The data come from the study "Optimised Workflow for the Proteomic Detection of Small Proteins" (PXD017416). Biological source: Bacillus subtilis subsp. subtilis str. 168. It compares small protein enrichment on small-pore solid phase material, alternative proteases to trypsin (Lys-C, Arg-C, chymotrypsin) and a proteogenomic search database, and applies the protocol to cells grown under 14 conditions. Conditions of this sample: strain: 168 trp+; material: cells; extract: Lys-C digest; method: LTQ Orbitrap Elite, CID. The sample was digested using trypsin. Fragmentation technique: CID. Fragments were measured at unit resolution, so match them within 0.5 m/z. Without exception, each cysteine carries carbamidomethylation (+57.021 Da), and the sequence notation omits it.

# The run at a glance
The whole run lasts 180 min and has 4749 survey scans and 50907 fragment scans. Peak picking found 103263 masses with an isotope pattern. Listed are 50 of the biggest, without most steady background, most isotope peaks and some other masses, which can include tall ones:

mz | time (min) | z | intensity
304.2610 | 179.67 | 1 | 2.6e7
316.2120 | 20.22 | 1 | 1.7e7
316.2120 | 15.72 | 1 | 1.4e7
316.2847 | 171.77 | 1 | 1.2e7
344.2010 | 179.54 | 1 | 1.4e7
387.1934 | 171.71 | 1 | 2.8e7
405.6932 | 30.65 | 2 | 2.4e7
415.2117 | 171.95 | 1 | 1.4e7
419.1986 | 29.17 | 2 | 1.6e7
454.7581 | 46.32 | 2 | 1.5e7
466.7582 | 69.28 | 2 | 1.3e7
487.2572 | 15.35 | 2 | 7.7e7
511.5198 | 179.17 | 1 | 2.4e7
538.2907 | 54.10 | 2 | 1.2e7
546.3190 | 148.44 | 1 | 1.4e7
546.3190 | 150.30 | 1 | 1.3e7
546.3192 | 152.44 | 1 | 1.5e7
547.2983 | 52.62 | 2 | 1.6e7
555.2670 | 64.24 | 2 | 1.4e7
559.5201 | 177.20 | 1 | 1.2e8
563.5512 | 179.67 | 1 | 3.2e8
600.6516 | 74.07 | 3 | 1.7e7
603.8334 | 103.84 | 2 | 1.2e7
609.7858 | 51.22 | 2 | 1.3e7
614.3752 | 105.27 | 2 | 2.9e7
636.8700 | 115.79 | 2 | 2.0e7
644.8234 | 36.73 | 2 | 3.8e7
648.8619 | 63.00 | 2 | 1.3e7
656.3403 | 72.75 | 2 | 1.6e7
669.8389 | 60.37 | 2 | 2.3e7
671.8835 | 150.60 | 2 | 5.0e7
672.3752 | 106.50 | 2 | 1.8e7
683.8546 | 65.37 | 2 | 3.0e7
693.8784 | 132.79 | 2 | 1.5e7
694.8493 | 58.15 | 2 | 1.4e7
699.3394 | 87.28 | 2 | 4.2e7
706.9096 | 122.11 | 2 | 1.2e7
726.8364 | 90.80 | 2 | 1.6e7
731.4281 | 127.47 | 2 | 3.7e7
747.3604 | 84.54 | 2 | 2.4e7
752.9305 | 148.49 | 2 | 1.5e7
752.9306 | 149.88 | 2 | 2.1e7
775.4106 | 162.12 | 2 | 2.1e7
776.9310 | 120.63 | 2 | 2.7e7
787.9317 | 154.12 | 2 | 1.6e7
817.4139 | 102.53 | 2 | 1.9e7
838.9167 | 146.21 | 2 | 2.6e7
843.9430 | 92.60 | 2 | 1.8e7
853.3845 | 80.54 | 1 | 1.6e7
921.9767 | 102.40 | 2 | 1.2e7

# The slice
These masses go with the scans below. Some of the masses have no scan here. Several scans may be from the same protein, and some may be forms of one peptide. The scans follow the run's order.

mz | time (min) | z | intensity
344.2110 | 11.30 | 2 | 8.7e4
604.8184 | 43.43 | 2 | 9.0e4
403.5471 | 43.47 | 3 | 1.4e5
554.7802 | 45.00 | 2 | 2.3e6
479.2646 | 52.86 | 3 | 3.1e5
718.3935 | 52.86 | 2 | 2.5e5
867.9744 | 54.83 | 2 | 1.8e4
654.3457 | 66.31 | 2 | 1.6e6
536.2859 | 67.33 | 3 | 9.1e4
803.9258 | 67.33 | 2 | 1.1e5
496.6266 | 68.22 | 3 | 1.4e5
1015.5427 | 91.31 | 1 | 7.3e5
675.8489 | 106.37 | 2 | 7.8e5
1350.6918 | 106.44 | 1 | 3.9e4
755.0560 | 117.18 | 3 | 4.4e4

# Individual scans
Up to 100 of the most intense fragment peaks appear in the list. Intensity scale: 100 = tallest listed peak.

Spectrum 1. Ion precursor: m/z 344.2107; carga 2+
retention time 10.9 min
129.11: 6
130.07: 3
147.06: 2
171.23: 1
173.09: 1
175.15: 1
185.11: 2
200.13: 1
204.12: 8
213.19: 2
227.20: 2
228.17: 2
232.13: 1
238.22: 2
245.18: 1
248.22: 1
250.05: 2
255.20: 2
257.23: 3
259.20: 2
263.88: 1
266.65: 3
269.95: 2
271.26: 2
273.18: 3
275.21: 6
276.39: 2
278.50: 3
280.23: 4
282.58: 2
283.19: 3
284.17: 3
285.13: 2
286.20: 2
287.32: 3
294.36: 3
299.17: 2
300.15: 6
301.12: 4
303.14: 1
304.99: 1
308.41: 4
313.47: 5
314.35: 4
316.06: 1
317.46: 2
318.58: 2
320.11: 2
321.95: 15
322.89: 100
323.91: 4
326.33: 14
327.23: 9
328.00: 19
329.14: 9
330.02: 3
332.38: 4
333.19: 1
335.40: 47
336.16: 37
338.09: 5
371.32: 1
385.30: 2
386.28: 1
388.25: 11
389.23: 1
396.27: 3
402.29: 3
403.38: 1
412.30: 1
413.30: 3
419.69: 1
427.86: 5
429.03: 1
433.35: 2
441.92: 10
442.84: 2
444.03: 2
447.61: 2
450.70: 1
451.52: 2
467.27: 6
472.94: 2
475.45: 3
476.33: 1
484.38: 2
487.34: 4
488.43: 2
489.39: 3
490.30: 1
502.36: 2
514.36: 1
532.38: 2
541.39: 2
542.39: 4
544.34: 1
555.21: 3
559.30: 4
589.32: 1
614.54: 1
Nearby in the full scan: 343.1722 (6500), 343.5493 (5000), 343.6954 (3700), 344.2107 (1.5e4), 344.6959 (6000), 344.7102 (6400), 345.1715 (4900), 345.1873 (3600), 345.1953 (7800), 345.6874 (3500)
Shortlist:
* AGK[Carbamyl]LAGK 85%
* something else 15%
Protein: Small ribosomal subunit protein uS4 (rpsD, P21466)
Interpreted peaks: 147.06 = y1; 204.12 = y2; 275.21 = y3; 283.19 = b3-NH3; 300.15 = b3; 335.40 = p-H2O(2+); 388.25 = y4; 389.23 = y4 13C; 413.30 = b4; 467.27 = b5-NH3; 559.30 = y5

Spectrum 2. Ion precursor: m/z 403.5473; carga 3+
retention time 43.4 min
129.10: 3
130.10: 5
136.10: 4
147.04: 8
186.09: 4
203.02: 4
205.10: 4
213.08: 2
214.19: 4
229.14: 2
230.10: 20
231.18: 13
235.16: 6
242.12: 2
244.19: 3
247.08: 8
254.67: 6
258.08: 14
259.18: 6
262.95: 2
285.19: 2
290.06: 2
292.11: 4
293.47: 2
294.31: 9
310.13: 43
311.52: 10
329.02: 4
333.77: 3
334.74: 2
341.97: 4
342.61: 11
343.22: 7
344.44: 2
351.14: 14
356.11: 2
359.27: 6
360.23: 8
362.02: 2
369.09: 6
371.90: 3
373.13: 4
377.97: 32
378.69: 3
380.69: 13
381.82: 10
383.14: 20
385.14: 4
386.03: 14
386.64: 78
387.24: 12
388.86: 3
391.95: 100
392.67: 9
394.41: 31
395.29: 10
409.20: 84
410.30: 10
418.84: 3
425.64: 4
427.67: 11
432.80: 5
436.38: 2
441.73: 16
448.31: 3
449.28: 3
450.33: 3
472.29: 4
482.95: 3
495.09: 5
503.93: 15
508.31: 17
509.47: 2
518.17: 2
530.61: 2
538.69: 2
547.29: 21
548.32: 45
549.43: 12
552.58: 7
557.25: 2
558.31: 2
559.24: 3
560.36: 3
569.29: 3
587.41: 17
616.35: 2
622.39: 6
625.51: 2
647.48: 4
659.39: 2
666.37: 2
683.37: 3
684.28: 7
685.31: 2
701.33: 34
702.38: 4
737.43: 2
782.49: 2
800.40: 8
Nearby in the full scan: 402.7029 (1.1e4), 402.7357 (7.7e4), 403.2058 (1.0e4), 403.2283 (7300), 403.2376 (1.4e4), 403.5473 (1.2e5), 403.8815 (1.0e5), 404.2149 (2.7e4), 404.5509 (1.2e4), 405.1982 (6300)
Shortlist:
* DSRLDNVVYK 99%
Protein: Small ribosomal subunit protein uS4 (rpsD, P21466)
Interpreted peaks: 129.10 = y1-H2O; 136.10 = imm Y; 147.04 = y1; 203.02 = b2; 294.31 = b5(2+); 310.13 = y2; 311.52 = y5(2+); 342.61 = b6-NH3(2+) or b6-H2O(2+); 351.14 = b6(2+); 391.95 = b7-H2O(2+); 409.20 = y3; 410.30 = y3 13C; 472.29 = b4; 503.93 = y8(2+); 508.31 = y4; 509.47 = y4 13C; 547.29 = y9(2+); 587.41 = b5; 622.39 = y5; 701.33 = b6; 702.38 = b6 13C; 737.43 = y6; 800.40 = b7

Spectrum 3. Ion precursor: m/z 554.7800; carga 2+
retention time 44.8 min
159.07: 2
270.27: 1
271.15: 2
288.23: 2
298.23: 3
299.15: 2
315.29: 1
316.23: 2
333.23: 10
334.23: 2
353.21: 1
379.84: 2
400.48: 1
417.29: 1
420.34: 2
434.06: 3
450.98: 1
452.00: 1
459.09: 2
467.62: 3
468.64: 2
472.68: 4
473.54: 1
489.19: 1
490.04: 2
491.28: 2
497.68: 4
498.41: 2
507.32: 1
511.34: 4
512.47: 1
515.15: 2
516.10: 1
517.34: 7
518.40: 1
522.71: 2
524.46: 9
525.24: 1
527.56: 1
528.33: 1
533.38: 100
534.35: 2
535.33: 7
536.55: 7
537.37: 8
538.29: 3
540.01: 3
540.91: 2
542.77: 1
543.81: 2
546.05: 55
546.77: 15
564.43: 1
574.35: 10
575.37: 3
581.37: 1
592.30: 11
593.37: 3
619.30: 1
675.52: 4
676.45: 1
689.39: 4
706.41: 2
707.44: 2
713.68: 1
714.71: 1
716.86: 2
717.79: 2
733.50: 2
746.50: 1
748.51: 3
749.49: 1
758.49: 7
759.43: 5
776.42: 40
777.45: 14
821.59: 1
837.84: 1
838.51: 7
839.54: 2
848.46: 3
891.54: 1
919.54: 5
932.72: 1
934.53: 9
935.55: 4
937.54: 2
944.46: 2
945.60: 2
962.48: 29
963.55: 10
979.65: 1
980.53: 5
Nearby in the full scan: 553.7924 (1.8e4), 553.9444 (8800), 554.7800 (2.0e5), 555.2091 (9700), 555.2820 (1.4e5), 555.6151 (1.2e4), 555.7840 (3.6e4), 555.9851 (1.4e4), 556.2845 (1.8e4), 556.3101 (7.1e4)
Shortlist:
* [Carbamyl]-ARYTGPSWK 85%
* something else 15%
Protein: Small ribosomal subunit protein uS4 (rpsD, P21466)
Interpreted peaks: 159.07 = imm W; 271.15 = b2; 333.23 = y2; 420.34 = y3; 535.33 = b4; 546.05 = p-H2O(2+); 574.35 = y5; 592.30 = b5; 593.37 = b5 13C; 675.52 = y6; 676.45 = y6 13C; 689.39 = b6; 758.49 = b7-H2O; 776.42 = b7; 777.45 = b7 13C; 838.51 = y7; 839.54 = y7 13C; 934.53 = a8; 944.46 = b8-H2O; 962.48 = b8; 963.55 = b8 13C

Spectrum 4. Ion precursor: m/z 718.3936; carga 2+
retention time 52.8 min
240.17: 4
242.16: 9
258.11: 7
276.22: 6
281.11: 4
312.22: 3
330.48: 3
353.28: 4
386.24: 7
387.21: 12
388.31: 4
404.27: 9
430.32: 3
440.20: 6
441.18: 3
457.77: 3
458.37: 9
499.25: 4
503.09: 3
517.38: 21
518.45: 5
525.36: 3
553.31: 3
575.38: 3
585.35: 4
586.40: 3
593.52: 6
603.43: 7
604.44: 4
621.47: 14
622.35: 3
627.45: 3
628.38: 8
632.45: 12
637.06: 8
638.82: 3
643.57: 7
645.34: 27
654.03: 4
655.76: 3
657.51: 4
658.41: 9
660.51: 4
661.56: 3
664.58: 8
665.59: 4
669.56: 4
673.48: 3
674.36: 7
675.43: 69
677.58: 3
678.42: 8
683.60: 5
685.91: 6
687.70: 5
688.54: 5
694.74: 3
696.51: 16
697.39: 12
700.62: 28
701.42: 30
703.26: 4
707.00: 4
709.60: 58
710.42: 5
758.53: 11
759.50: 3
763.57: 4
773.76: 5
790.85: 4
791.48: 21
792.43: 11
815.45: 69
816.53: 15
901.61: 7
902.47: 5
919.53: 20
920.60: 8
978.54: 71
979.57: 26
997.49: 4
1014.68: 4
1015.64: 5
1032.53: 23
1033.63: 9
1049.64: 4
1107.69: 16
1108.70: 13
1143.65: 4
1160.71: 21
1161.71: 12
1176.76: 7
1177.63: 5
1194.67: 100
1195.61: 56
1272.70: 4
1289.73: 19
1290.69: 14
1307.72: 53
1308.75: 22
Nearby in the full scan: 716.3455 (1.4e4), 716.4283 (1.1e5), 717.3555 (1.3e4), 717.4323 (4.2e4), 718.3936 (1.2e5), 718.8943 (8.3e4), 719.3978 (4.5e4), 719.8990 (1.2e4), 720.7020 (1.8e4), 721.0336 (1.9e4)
Shortlist:
* KLSEYGLQLQEK 99%
Protein: Small ribosomal subunit protein uS4 (rpsD, P21466)
Interpreted peaks: 242.16 = b2; 276.22 = y2; 312.22 = b3-NH3; 386.24 = y3-H2O; 387.21 = y3-NH3; 388.31 = y3-NH3 13C; 404.27 = y3; 430.32 = a4; 440.20 = b4-H2O; 458.37 = b4; 517.38 = y4; 518.45 = y4 13C; 603.43 = b5-H2O; 621.47 = b5; 622.35 = b5 13C; 627.45 = y5-H2O; 628.38 = y5-NH3; 645.34 = y5; 678.42 = b6; 709.60 = p-H2O(2+); 758.53 = y6; 759.50 = y6 13C; 791.48 = b7; 792.43 = b7 13C; 815.45 = y7; 816.53 = y7 13C; 901.61 = b8-H2O; 919.53 = b8; 920.60 = b8 13C; 978.54 = y8; 979.57 = y8 13C; 1014.68 = b9-H2O; 1015.64 = b9-NH3; 1032.53 = b9; 1033.63 = b9 13C; 1107.69 = y9; 1108.70 = y9 13C; 1143.65 = b10-NH3; 1160.71 = b10; 1161.71 = b10 13C; 1194.67 = y10; 1195.61 = y10 13C; 1272.70 = b11-NH3; 1289.73 = b11; 1307.72 = y11; 1308.75 = y11 13C

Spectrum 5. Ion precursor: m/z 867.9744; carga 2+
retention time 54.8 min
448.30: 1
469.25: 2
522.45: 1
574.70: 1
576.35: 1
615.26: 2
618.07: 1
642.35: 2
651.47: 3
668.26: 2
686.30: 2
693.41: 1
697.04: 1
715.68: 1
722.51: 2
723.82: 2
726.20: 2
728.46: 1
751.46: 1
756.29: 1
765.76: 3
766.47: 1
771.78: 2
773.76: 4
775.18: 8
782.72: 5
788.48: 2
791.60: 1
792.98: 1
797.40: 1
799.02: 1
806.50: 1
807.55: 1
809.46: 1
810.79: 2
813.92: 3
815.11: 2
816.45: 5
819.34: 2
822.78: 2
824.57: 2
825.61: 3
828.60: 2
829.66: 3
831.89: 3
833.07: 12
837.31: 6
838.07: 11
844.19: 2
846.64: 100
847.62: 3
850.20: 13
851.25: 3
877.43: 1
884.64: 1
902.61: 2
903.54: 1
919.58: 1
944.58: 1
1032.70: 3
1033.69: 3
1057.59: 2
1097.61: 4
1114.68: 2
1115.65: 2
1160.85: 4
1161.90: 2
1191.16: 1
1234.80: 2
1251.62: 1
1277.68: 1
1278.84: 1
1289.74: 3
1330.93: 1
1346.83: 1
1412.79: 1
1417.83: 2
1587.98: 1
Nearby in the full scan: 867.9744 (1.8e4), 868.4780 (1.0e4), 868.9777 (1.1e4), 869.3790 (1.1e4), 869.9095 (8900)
Shortlist:
* KLSEYGLQLQEKQK[Carbamyl] 35%
* KLSEYGLQLQEK[Carbamyl]QK 5%
* something else 60%
The site of the modification is ambiguous.
Protein: Small ribosomal subunit protein uS4 (rpsD, P21466), if the peptide is right
Interpreted peaks under the best match: 686.30 = y5-NH3; 816.45 = y6; 1032.70 = b9; 1097.61 = y9-NH3; 1114.68 = y9; 1115.65 = y9 13C; 1160.85 = b10; 1161.90 = b10 13C; 1289.74 = b11; 1417.83 = b12

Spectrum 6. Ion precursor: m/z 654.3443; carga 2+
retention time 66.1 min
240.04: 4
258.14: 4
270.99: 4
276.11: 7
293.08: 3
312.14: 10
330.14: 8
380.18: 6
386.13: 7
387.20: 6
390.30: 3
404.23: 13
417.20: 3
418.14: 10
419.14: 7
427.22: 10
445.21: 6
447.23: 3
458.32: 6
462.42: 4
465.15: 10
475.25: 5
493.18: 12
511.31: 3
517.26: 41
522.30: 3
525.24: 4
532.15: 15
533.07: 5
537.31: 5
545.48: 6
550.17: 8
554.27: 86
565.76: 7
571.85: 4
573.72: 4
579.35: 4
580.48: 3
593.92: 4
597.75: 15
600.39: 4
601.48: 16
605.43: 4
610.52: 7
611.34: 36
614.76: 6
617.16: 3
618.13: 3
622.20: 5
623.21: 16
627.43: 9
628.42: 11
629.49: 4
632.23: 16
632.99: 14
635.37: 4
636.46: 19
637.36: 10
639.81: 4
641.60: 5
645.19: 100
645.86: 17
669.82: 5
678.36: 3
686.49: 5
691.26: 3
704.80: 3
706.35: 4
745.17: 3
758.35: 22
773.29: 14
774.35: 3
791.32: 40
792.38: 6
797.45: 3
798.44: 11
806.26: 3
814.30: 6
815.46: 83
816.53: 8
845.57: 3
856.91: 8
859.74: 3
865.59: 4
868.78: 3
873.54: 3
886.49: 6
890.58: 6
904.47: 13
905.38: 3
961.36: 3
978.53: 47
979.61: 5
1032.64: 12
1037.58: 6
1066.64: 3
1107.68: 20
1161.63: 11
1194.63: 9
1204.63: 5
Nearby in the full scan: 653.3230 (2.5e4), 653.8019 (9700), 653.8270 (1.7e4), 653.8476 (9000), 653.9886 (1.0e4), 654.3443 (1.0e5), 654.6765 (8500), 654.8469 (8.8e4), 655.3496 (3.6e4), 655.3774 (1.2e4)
Relative to scan 4, this peptide measures about 128.10 Da lighter. The peaks in common include scan 4's y2, y3, y4, y6, y7, y8, y9 and y10. Moved by the same mass: that scan's b4 to 330.14 (b3 here), b5 to 493.18 (b4 here), b6 to 550.17 (b5 here), b8 to 791.32 (b7 here), b9 to 904.47 (b8 here).
Shortlist:
* LSEYGLQLQEK 99%
Protein: Small ribosomal subunit protein uS4 (rpsD, P21466)
Interpreted peaks: 258.14 = y2-H2O; 276.11 = y2; 312.14 = b3-H2O; 330.14 = b3; 404.23 = y3; 465.15 = a4; 475.25 = b4-H2O; 493.18 = b4; 517.26 = y4; 522.30 = a5; 532.15 = b5-H2O; 533.07 = b5-H2O 13C; 550.17 = b5; 554.27 = y9(2+); 597.75 = y10(2+); 627.43 = y5-H2O; 628.42 = y5-NH3; 629.49 = y5-NH3 13C; 635.37 = a6; 645.19 = p-H2O(2+); 758.35 = y6; 773.29 = b7-H2O; 791.32 = b7; 792.38 = b7 13C; 797.45 = y7-H2O; 798.44 = y7-NH3; 815.46 = y7; 816.53 = y7 13C; 886.49 = b8-H2O; 904.47 = b8; 905.38 = b8 13C; 978.53 = y8; 979.61 = y8 13C; 1032.64 = b9; 1107.68 = y9; 1161.63 = b10; 1194.63 = y10

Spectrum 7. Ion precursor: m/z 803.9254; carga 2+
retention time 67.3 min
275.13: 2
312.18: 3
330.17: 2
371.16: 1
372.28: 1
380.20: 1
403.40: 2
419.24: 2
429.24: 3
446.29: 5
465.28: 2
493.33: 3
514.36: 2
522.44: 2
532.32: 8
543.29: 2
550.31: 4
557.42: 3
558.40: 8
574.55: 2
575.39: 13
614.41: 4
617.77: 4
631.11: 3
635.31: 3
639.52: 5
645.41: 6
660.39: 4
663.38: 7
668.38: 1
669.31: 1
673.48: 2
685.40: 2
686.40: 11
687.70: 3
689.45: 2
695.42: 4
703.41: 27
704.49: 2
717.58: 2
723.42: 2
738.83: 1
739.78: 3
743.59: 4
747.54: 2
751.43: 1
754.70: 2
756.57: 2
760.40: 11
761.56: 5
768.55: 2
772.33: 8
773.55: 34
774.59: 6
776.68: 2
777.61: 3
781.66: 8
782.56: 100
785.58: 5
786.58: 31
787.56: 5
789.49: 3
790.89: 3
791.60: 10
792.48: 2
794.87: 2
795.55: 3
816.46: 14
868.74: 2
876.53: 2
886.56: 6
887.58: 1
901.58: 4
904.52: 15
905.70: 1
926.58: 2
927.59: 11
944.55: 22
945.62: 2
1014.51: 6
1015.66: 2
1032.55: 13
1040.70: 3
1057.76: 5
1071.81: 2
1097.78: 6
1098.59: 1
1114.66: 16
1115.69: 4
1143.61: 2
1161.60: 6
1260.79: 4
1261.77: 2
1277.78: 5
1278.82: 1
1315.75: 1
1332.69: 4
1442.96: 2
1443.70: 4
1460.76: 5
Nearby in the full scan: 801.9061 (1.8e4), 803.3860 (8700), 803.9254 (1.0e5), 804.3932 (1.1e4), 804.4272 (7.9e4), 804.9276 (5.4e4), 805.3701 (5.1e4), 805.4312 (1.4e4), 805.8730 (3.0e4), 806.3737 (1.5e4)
Compared with scan 6, this peptide measures about 299.16 Da heavier. Recurring here: scan 6's b4, b5, b7, b8, b9 and b10. Moved by the same mass: that scan's y2 to 575.39 (y4 here), y3 to 703.41 (y5 here), y4 to 816.46 (y6 here), y6 to 1057.76 (y8 here), y7 to 1114.66 (y9 here).
Shortlist:
* LSEYGLQLQEK[Carbamyl]QK 90%
Protein: Small ribosomal subunit protein uS4 (rpsD, P21466)
Interpreted peaks: 312.18 = b3-H2O; 429.24 = y3-NH3; 446.29 = y3; 493.33 = b4; 532.32 = b5-H2O; 550.31 = b5; 557.42 = y4-H2O; 575.39 = y4; 639.52 = y10(2+); 645.41 = b6-H2O; 663.38 = b6; 685.40 = y5-H2O; 686.40 = y5-NH3; 703.41 = y5; 704.49 = y5 13C; 773.55 = b7-H2O; 774.59 = b7-H2O 13C; 791.60 = b7; 792.48 = b7 13C; 816.46 = y6; 886.56 = b8-H2O; 904.52 = b8; 905.70 = b8 13C; 926.58 = y7-H2O; 927.59 = y7-NH3; 944.55 = y7; 945.62 = y7 13C; 1014.51 = b9-H2O; 1032.55 = b9; 1040.70 = y8-NH3; 1057.76 = y8; 1114.66 = y9; 1115.69 = y9 13C; 1161.60 = b10; 1260.79 = y10-NH3; 1261.77 = y10-NH3 13C; 1277.78 = y10; 1278.82 = y10 13C; 1332.69 = b11; 1443.70 = b12-NH3; 1460.76 = b12

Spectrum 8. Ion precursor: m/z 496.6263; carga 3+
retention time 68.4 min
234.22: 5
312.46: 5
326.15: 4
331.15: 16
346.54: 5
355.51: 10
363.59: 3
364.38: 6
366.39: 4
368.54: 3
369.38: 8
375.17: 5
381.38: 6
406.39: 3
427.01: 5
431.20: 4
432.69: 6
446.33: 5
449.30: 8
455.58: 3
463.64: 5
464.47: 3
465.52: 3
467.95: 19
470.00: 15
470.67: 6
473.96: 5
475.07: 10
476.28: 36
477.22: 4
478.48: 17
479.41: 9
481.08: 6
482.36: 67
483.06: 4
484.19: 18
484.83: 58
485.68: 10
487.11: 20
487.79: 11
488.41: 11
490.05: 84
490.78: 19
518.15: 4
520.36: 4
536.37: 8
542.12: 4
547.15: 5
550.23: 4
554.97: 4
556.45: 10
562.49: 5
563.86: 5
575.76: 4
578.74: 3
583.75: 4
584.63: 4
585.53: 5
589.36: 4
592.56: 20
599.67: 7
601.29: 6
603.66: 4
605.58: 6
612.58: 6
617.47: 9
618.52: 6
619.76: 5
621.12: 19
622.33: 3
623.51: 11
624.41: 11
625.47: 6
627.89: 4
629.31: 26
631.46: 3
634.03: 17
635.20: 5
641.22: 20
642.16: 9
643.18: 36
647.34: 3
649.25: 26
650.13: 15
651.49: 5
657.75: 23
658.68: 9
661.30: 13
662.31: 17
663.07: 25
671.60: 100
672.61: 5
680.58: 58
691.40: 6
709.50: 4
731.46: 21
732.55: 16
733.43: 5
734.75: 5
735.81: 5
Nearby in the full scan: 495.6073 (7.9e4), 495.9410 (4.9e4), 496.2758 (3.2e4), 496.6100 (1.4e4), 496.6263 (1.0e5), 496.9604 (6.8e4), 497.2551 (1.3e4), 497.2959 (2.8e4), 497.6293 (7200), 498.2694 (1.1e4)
Shortlist:
* [Carbamyl]-LSRRLGISLSGTGK 60%
* something else 40%
Protein: Small ribosomal subunit protein uS4 (rpsD, P21466), if the peptide is right
Interpreted peaks: 449.30 = y5; 490.78 = p-H2O(3+); 556.45 = b4; 592.56 = b11(2+); 643.18 = b12(2+); 649.25 = y7; 671.60 = b13(2+)

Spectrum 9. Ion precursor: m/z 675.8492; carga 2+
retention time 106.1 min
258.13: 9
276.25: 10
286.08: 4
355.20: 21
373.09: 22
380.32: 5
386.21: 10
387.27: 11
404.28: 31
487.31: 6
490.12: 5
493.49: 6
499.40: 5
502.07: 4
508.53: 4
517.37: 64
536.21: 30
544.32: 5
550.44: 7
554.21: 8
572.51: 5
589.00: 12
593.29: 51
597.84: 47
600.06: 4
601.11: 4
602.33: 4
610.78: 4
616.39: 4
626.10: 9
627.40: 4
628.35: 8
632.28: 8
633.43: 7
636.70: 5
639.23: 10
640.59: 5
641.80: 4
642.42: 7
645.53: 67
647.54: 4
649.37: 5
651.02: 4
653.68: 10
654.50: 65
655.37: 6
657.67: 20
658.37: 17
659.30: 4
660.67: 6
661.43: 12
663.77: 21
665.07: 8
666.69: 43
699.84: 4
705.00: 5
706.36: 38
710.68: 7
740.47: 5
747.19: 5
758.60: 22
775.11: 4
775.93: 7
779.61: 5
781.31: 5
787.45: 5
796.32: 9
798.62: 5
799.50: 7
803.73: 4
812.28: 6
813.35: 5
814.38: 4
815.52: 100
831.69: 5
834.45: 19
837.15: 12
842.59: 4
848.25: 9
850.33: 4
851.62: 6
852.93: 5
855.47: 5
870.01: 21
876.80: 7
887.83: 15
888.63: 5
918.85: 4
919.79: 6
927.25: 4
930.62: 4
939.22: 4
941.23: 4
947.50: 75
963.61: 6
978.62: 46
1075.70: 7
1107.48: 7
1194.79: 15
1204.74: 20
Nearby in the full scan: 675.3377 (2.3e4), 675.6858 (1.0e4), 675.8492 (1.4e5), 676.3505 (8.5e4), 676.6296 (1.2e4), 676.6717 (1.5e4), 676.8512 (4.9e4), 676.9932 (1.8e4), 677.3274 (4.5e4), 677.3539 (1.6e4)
Relative to scan 6, this peptide measures about 43.01 Da heavier. Recurring here: scan 6's y2, y3, y4, y6, y7, y8, y10 and y10(2+). Shifted by that mass: that scan's b3 to 373.09, b4 to 536.21, b5 to 593.29, b7 to 834.45, b8 to 947.50.
Shortlist:
* [Carbamyl]-LSEYGLQLQEK 90%
Protein: Small ribosomal subunit protein uS4 (rpsD, P21466)
Interpreted peaks: 258.13 = y2-H2O; 276.25 = y2; 355.20 = b3-H2O; 373.09 = b3; 386.21 = y3-H2O; 387.27 = y3-NH3; 404.28 = y3; 499.40 = y4-H2O; 517.37 = y4; 536.21 = b4; 589.00 = y10-H2O(2+); 593.29 = b5; 597.84 = y10(2+); 627.40 = y5-H2O; 628.35 = y5-NH3; 645.53 = y5; 666.69 = p-H2O(2+); 706.36 = b6; 740.47 = y6-H2O; 758.60 = y6; 815.52 = y7; 834.45 = b7; 947.50 = b8; 978.62 = y8; 1075.70 = b9; 1194.79 = y10; 1204.74 = b10

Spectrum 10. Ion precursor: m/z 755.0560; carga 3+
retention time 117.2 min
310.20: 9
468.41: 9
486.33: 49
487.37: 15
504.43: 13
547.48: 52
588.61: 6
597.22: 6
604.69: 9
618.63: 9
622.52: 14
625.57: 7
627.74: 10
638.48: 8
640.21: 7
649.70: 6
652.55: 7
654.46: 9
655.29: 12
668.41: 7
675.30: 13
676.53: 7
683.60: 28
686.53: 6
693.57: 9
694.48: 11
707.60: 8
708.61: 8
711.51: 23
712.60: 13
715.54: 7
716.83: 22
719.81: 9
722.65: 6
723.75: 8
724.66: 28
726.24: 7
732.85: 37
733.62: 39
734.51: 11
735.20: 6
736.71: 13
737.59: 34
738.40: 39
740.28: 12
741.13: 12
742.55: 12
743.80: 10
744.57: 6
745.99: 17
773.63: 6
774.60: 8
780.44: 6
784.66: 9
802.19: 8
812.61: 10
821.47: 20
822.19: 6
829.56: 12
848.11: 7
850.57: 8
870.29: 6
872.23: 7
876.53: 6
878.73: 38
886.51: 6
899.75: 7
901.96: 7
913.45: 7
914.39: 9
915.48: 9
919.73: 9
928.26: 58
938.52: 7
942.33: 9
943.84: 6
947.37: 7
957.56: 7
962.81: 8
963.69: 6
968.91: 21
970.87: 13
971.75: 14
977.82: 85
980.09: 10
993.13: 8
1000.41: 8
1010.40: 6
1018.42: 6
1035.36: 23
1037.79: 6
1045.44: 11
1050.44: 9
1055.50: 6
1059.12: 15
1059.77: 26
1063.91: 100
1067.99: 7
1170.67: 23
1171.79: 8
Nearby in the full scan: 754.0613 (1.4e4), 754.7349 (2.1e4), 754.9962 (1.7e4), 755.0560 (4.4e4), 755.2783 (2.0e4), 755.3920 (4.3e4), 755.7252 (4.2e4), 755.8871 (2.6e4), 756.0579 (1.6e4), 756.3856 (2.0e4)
Against scan 2, the neutral mass is about 1054.53 Da heavier. Shared peaks include scan 2's y2, y5, y6 and y9(2+). Moved by the same mass, divided by the ion's charge: that scan's b5(2+) to 821.47 (b14(2+) here), b6(2+) to 878.73 (b15(2+) here).
Shortlist:
* HGENFMILLDSRLDNVVYK 99%
Protein: Small ribosomal subunit protein uS4 (rpsD, P21466)
Interpreted peaks: 310.20 = y2; 547.48 = y9(2+); 622.52 = y5; 707.60 = b12(2+); 737.59 = y6; 774.60 = y13(2+); 812.61 = b14-H2O(2+) or b7-NH3; 821.47 = b14(2+); 829.56 = b7; 850.57 = y7; 878.73 = b15(2+); 928.26 = b16(2+); 970.87 = y16(2+); 977.82 = b17(2+); 1035.36 = y17(2+); 1059.12 = b18(2+); 1063.91 = y18(2+); 1170.67 = b10; 1171.79 = b10 13C

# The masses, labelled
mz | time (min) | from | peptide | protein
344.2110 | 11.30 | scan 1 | AGK[Carbamyl]LAGK | rpsD
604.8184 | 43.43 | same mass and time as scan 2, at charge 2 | DSRLDNVVYK | rpsD
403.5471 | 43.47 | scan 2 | DSRLDNVVYK | rpsD
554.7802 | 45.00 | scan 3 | [Carbamyl]-ARYTGPSWK | rpsD
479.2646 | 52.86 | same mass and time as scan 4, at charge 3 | KLSEYGLQLQEK | rpsD
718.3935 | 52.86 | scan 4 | KLSEYGLQLQEK | rpsD
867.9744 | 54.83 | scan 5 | KLSEYGLQLQEKQK[Carbamyl] (only a guess) | rpsD, if the peptide is right
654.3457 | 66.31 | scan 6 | LSEYGLQLQEK | rpsD
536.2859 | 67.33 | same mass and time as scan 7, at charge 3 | LSEYGLQLQEK[Carbamyl]QK | rpsD
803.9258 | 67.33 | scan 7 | LSEYGLQLQEK[Carbamyl]QK | rpsD
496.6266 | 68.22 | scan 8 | [Carbamyl]-LSRRLGISLSGTGK (uncertain) | rpsD, if the peptide is right
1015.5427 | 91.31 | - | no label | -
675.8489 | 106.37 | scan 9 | [Carbamyl]-LSEYGLQLQEK | rpsD
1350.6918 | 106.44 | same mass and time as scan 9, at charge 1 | [Carbamyl]-LSEYGLQLQEK | rpsD
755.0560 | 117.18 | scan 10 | HGENFMILLDSRLDNVVYK | rpsD

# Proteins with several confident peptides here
- Scans 1, 2, 3, 4, 6, 7, 9 and 10: 7 peptides of Small ribosomal subunit protein uS4 (rpsD, P21466). These scans cover residues 2-10, 43-56 and 75-100 of its 200 residues. Scans 5 and 8 may belong here too.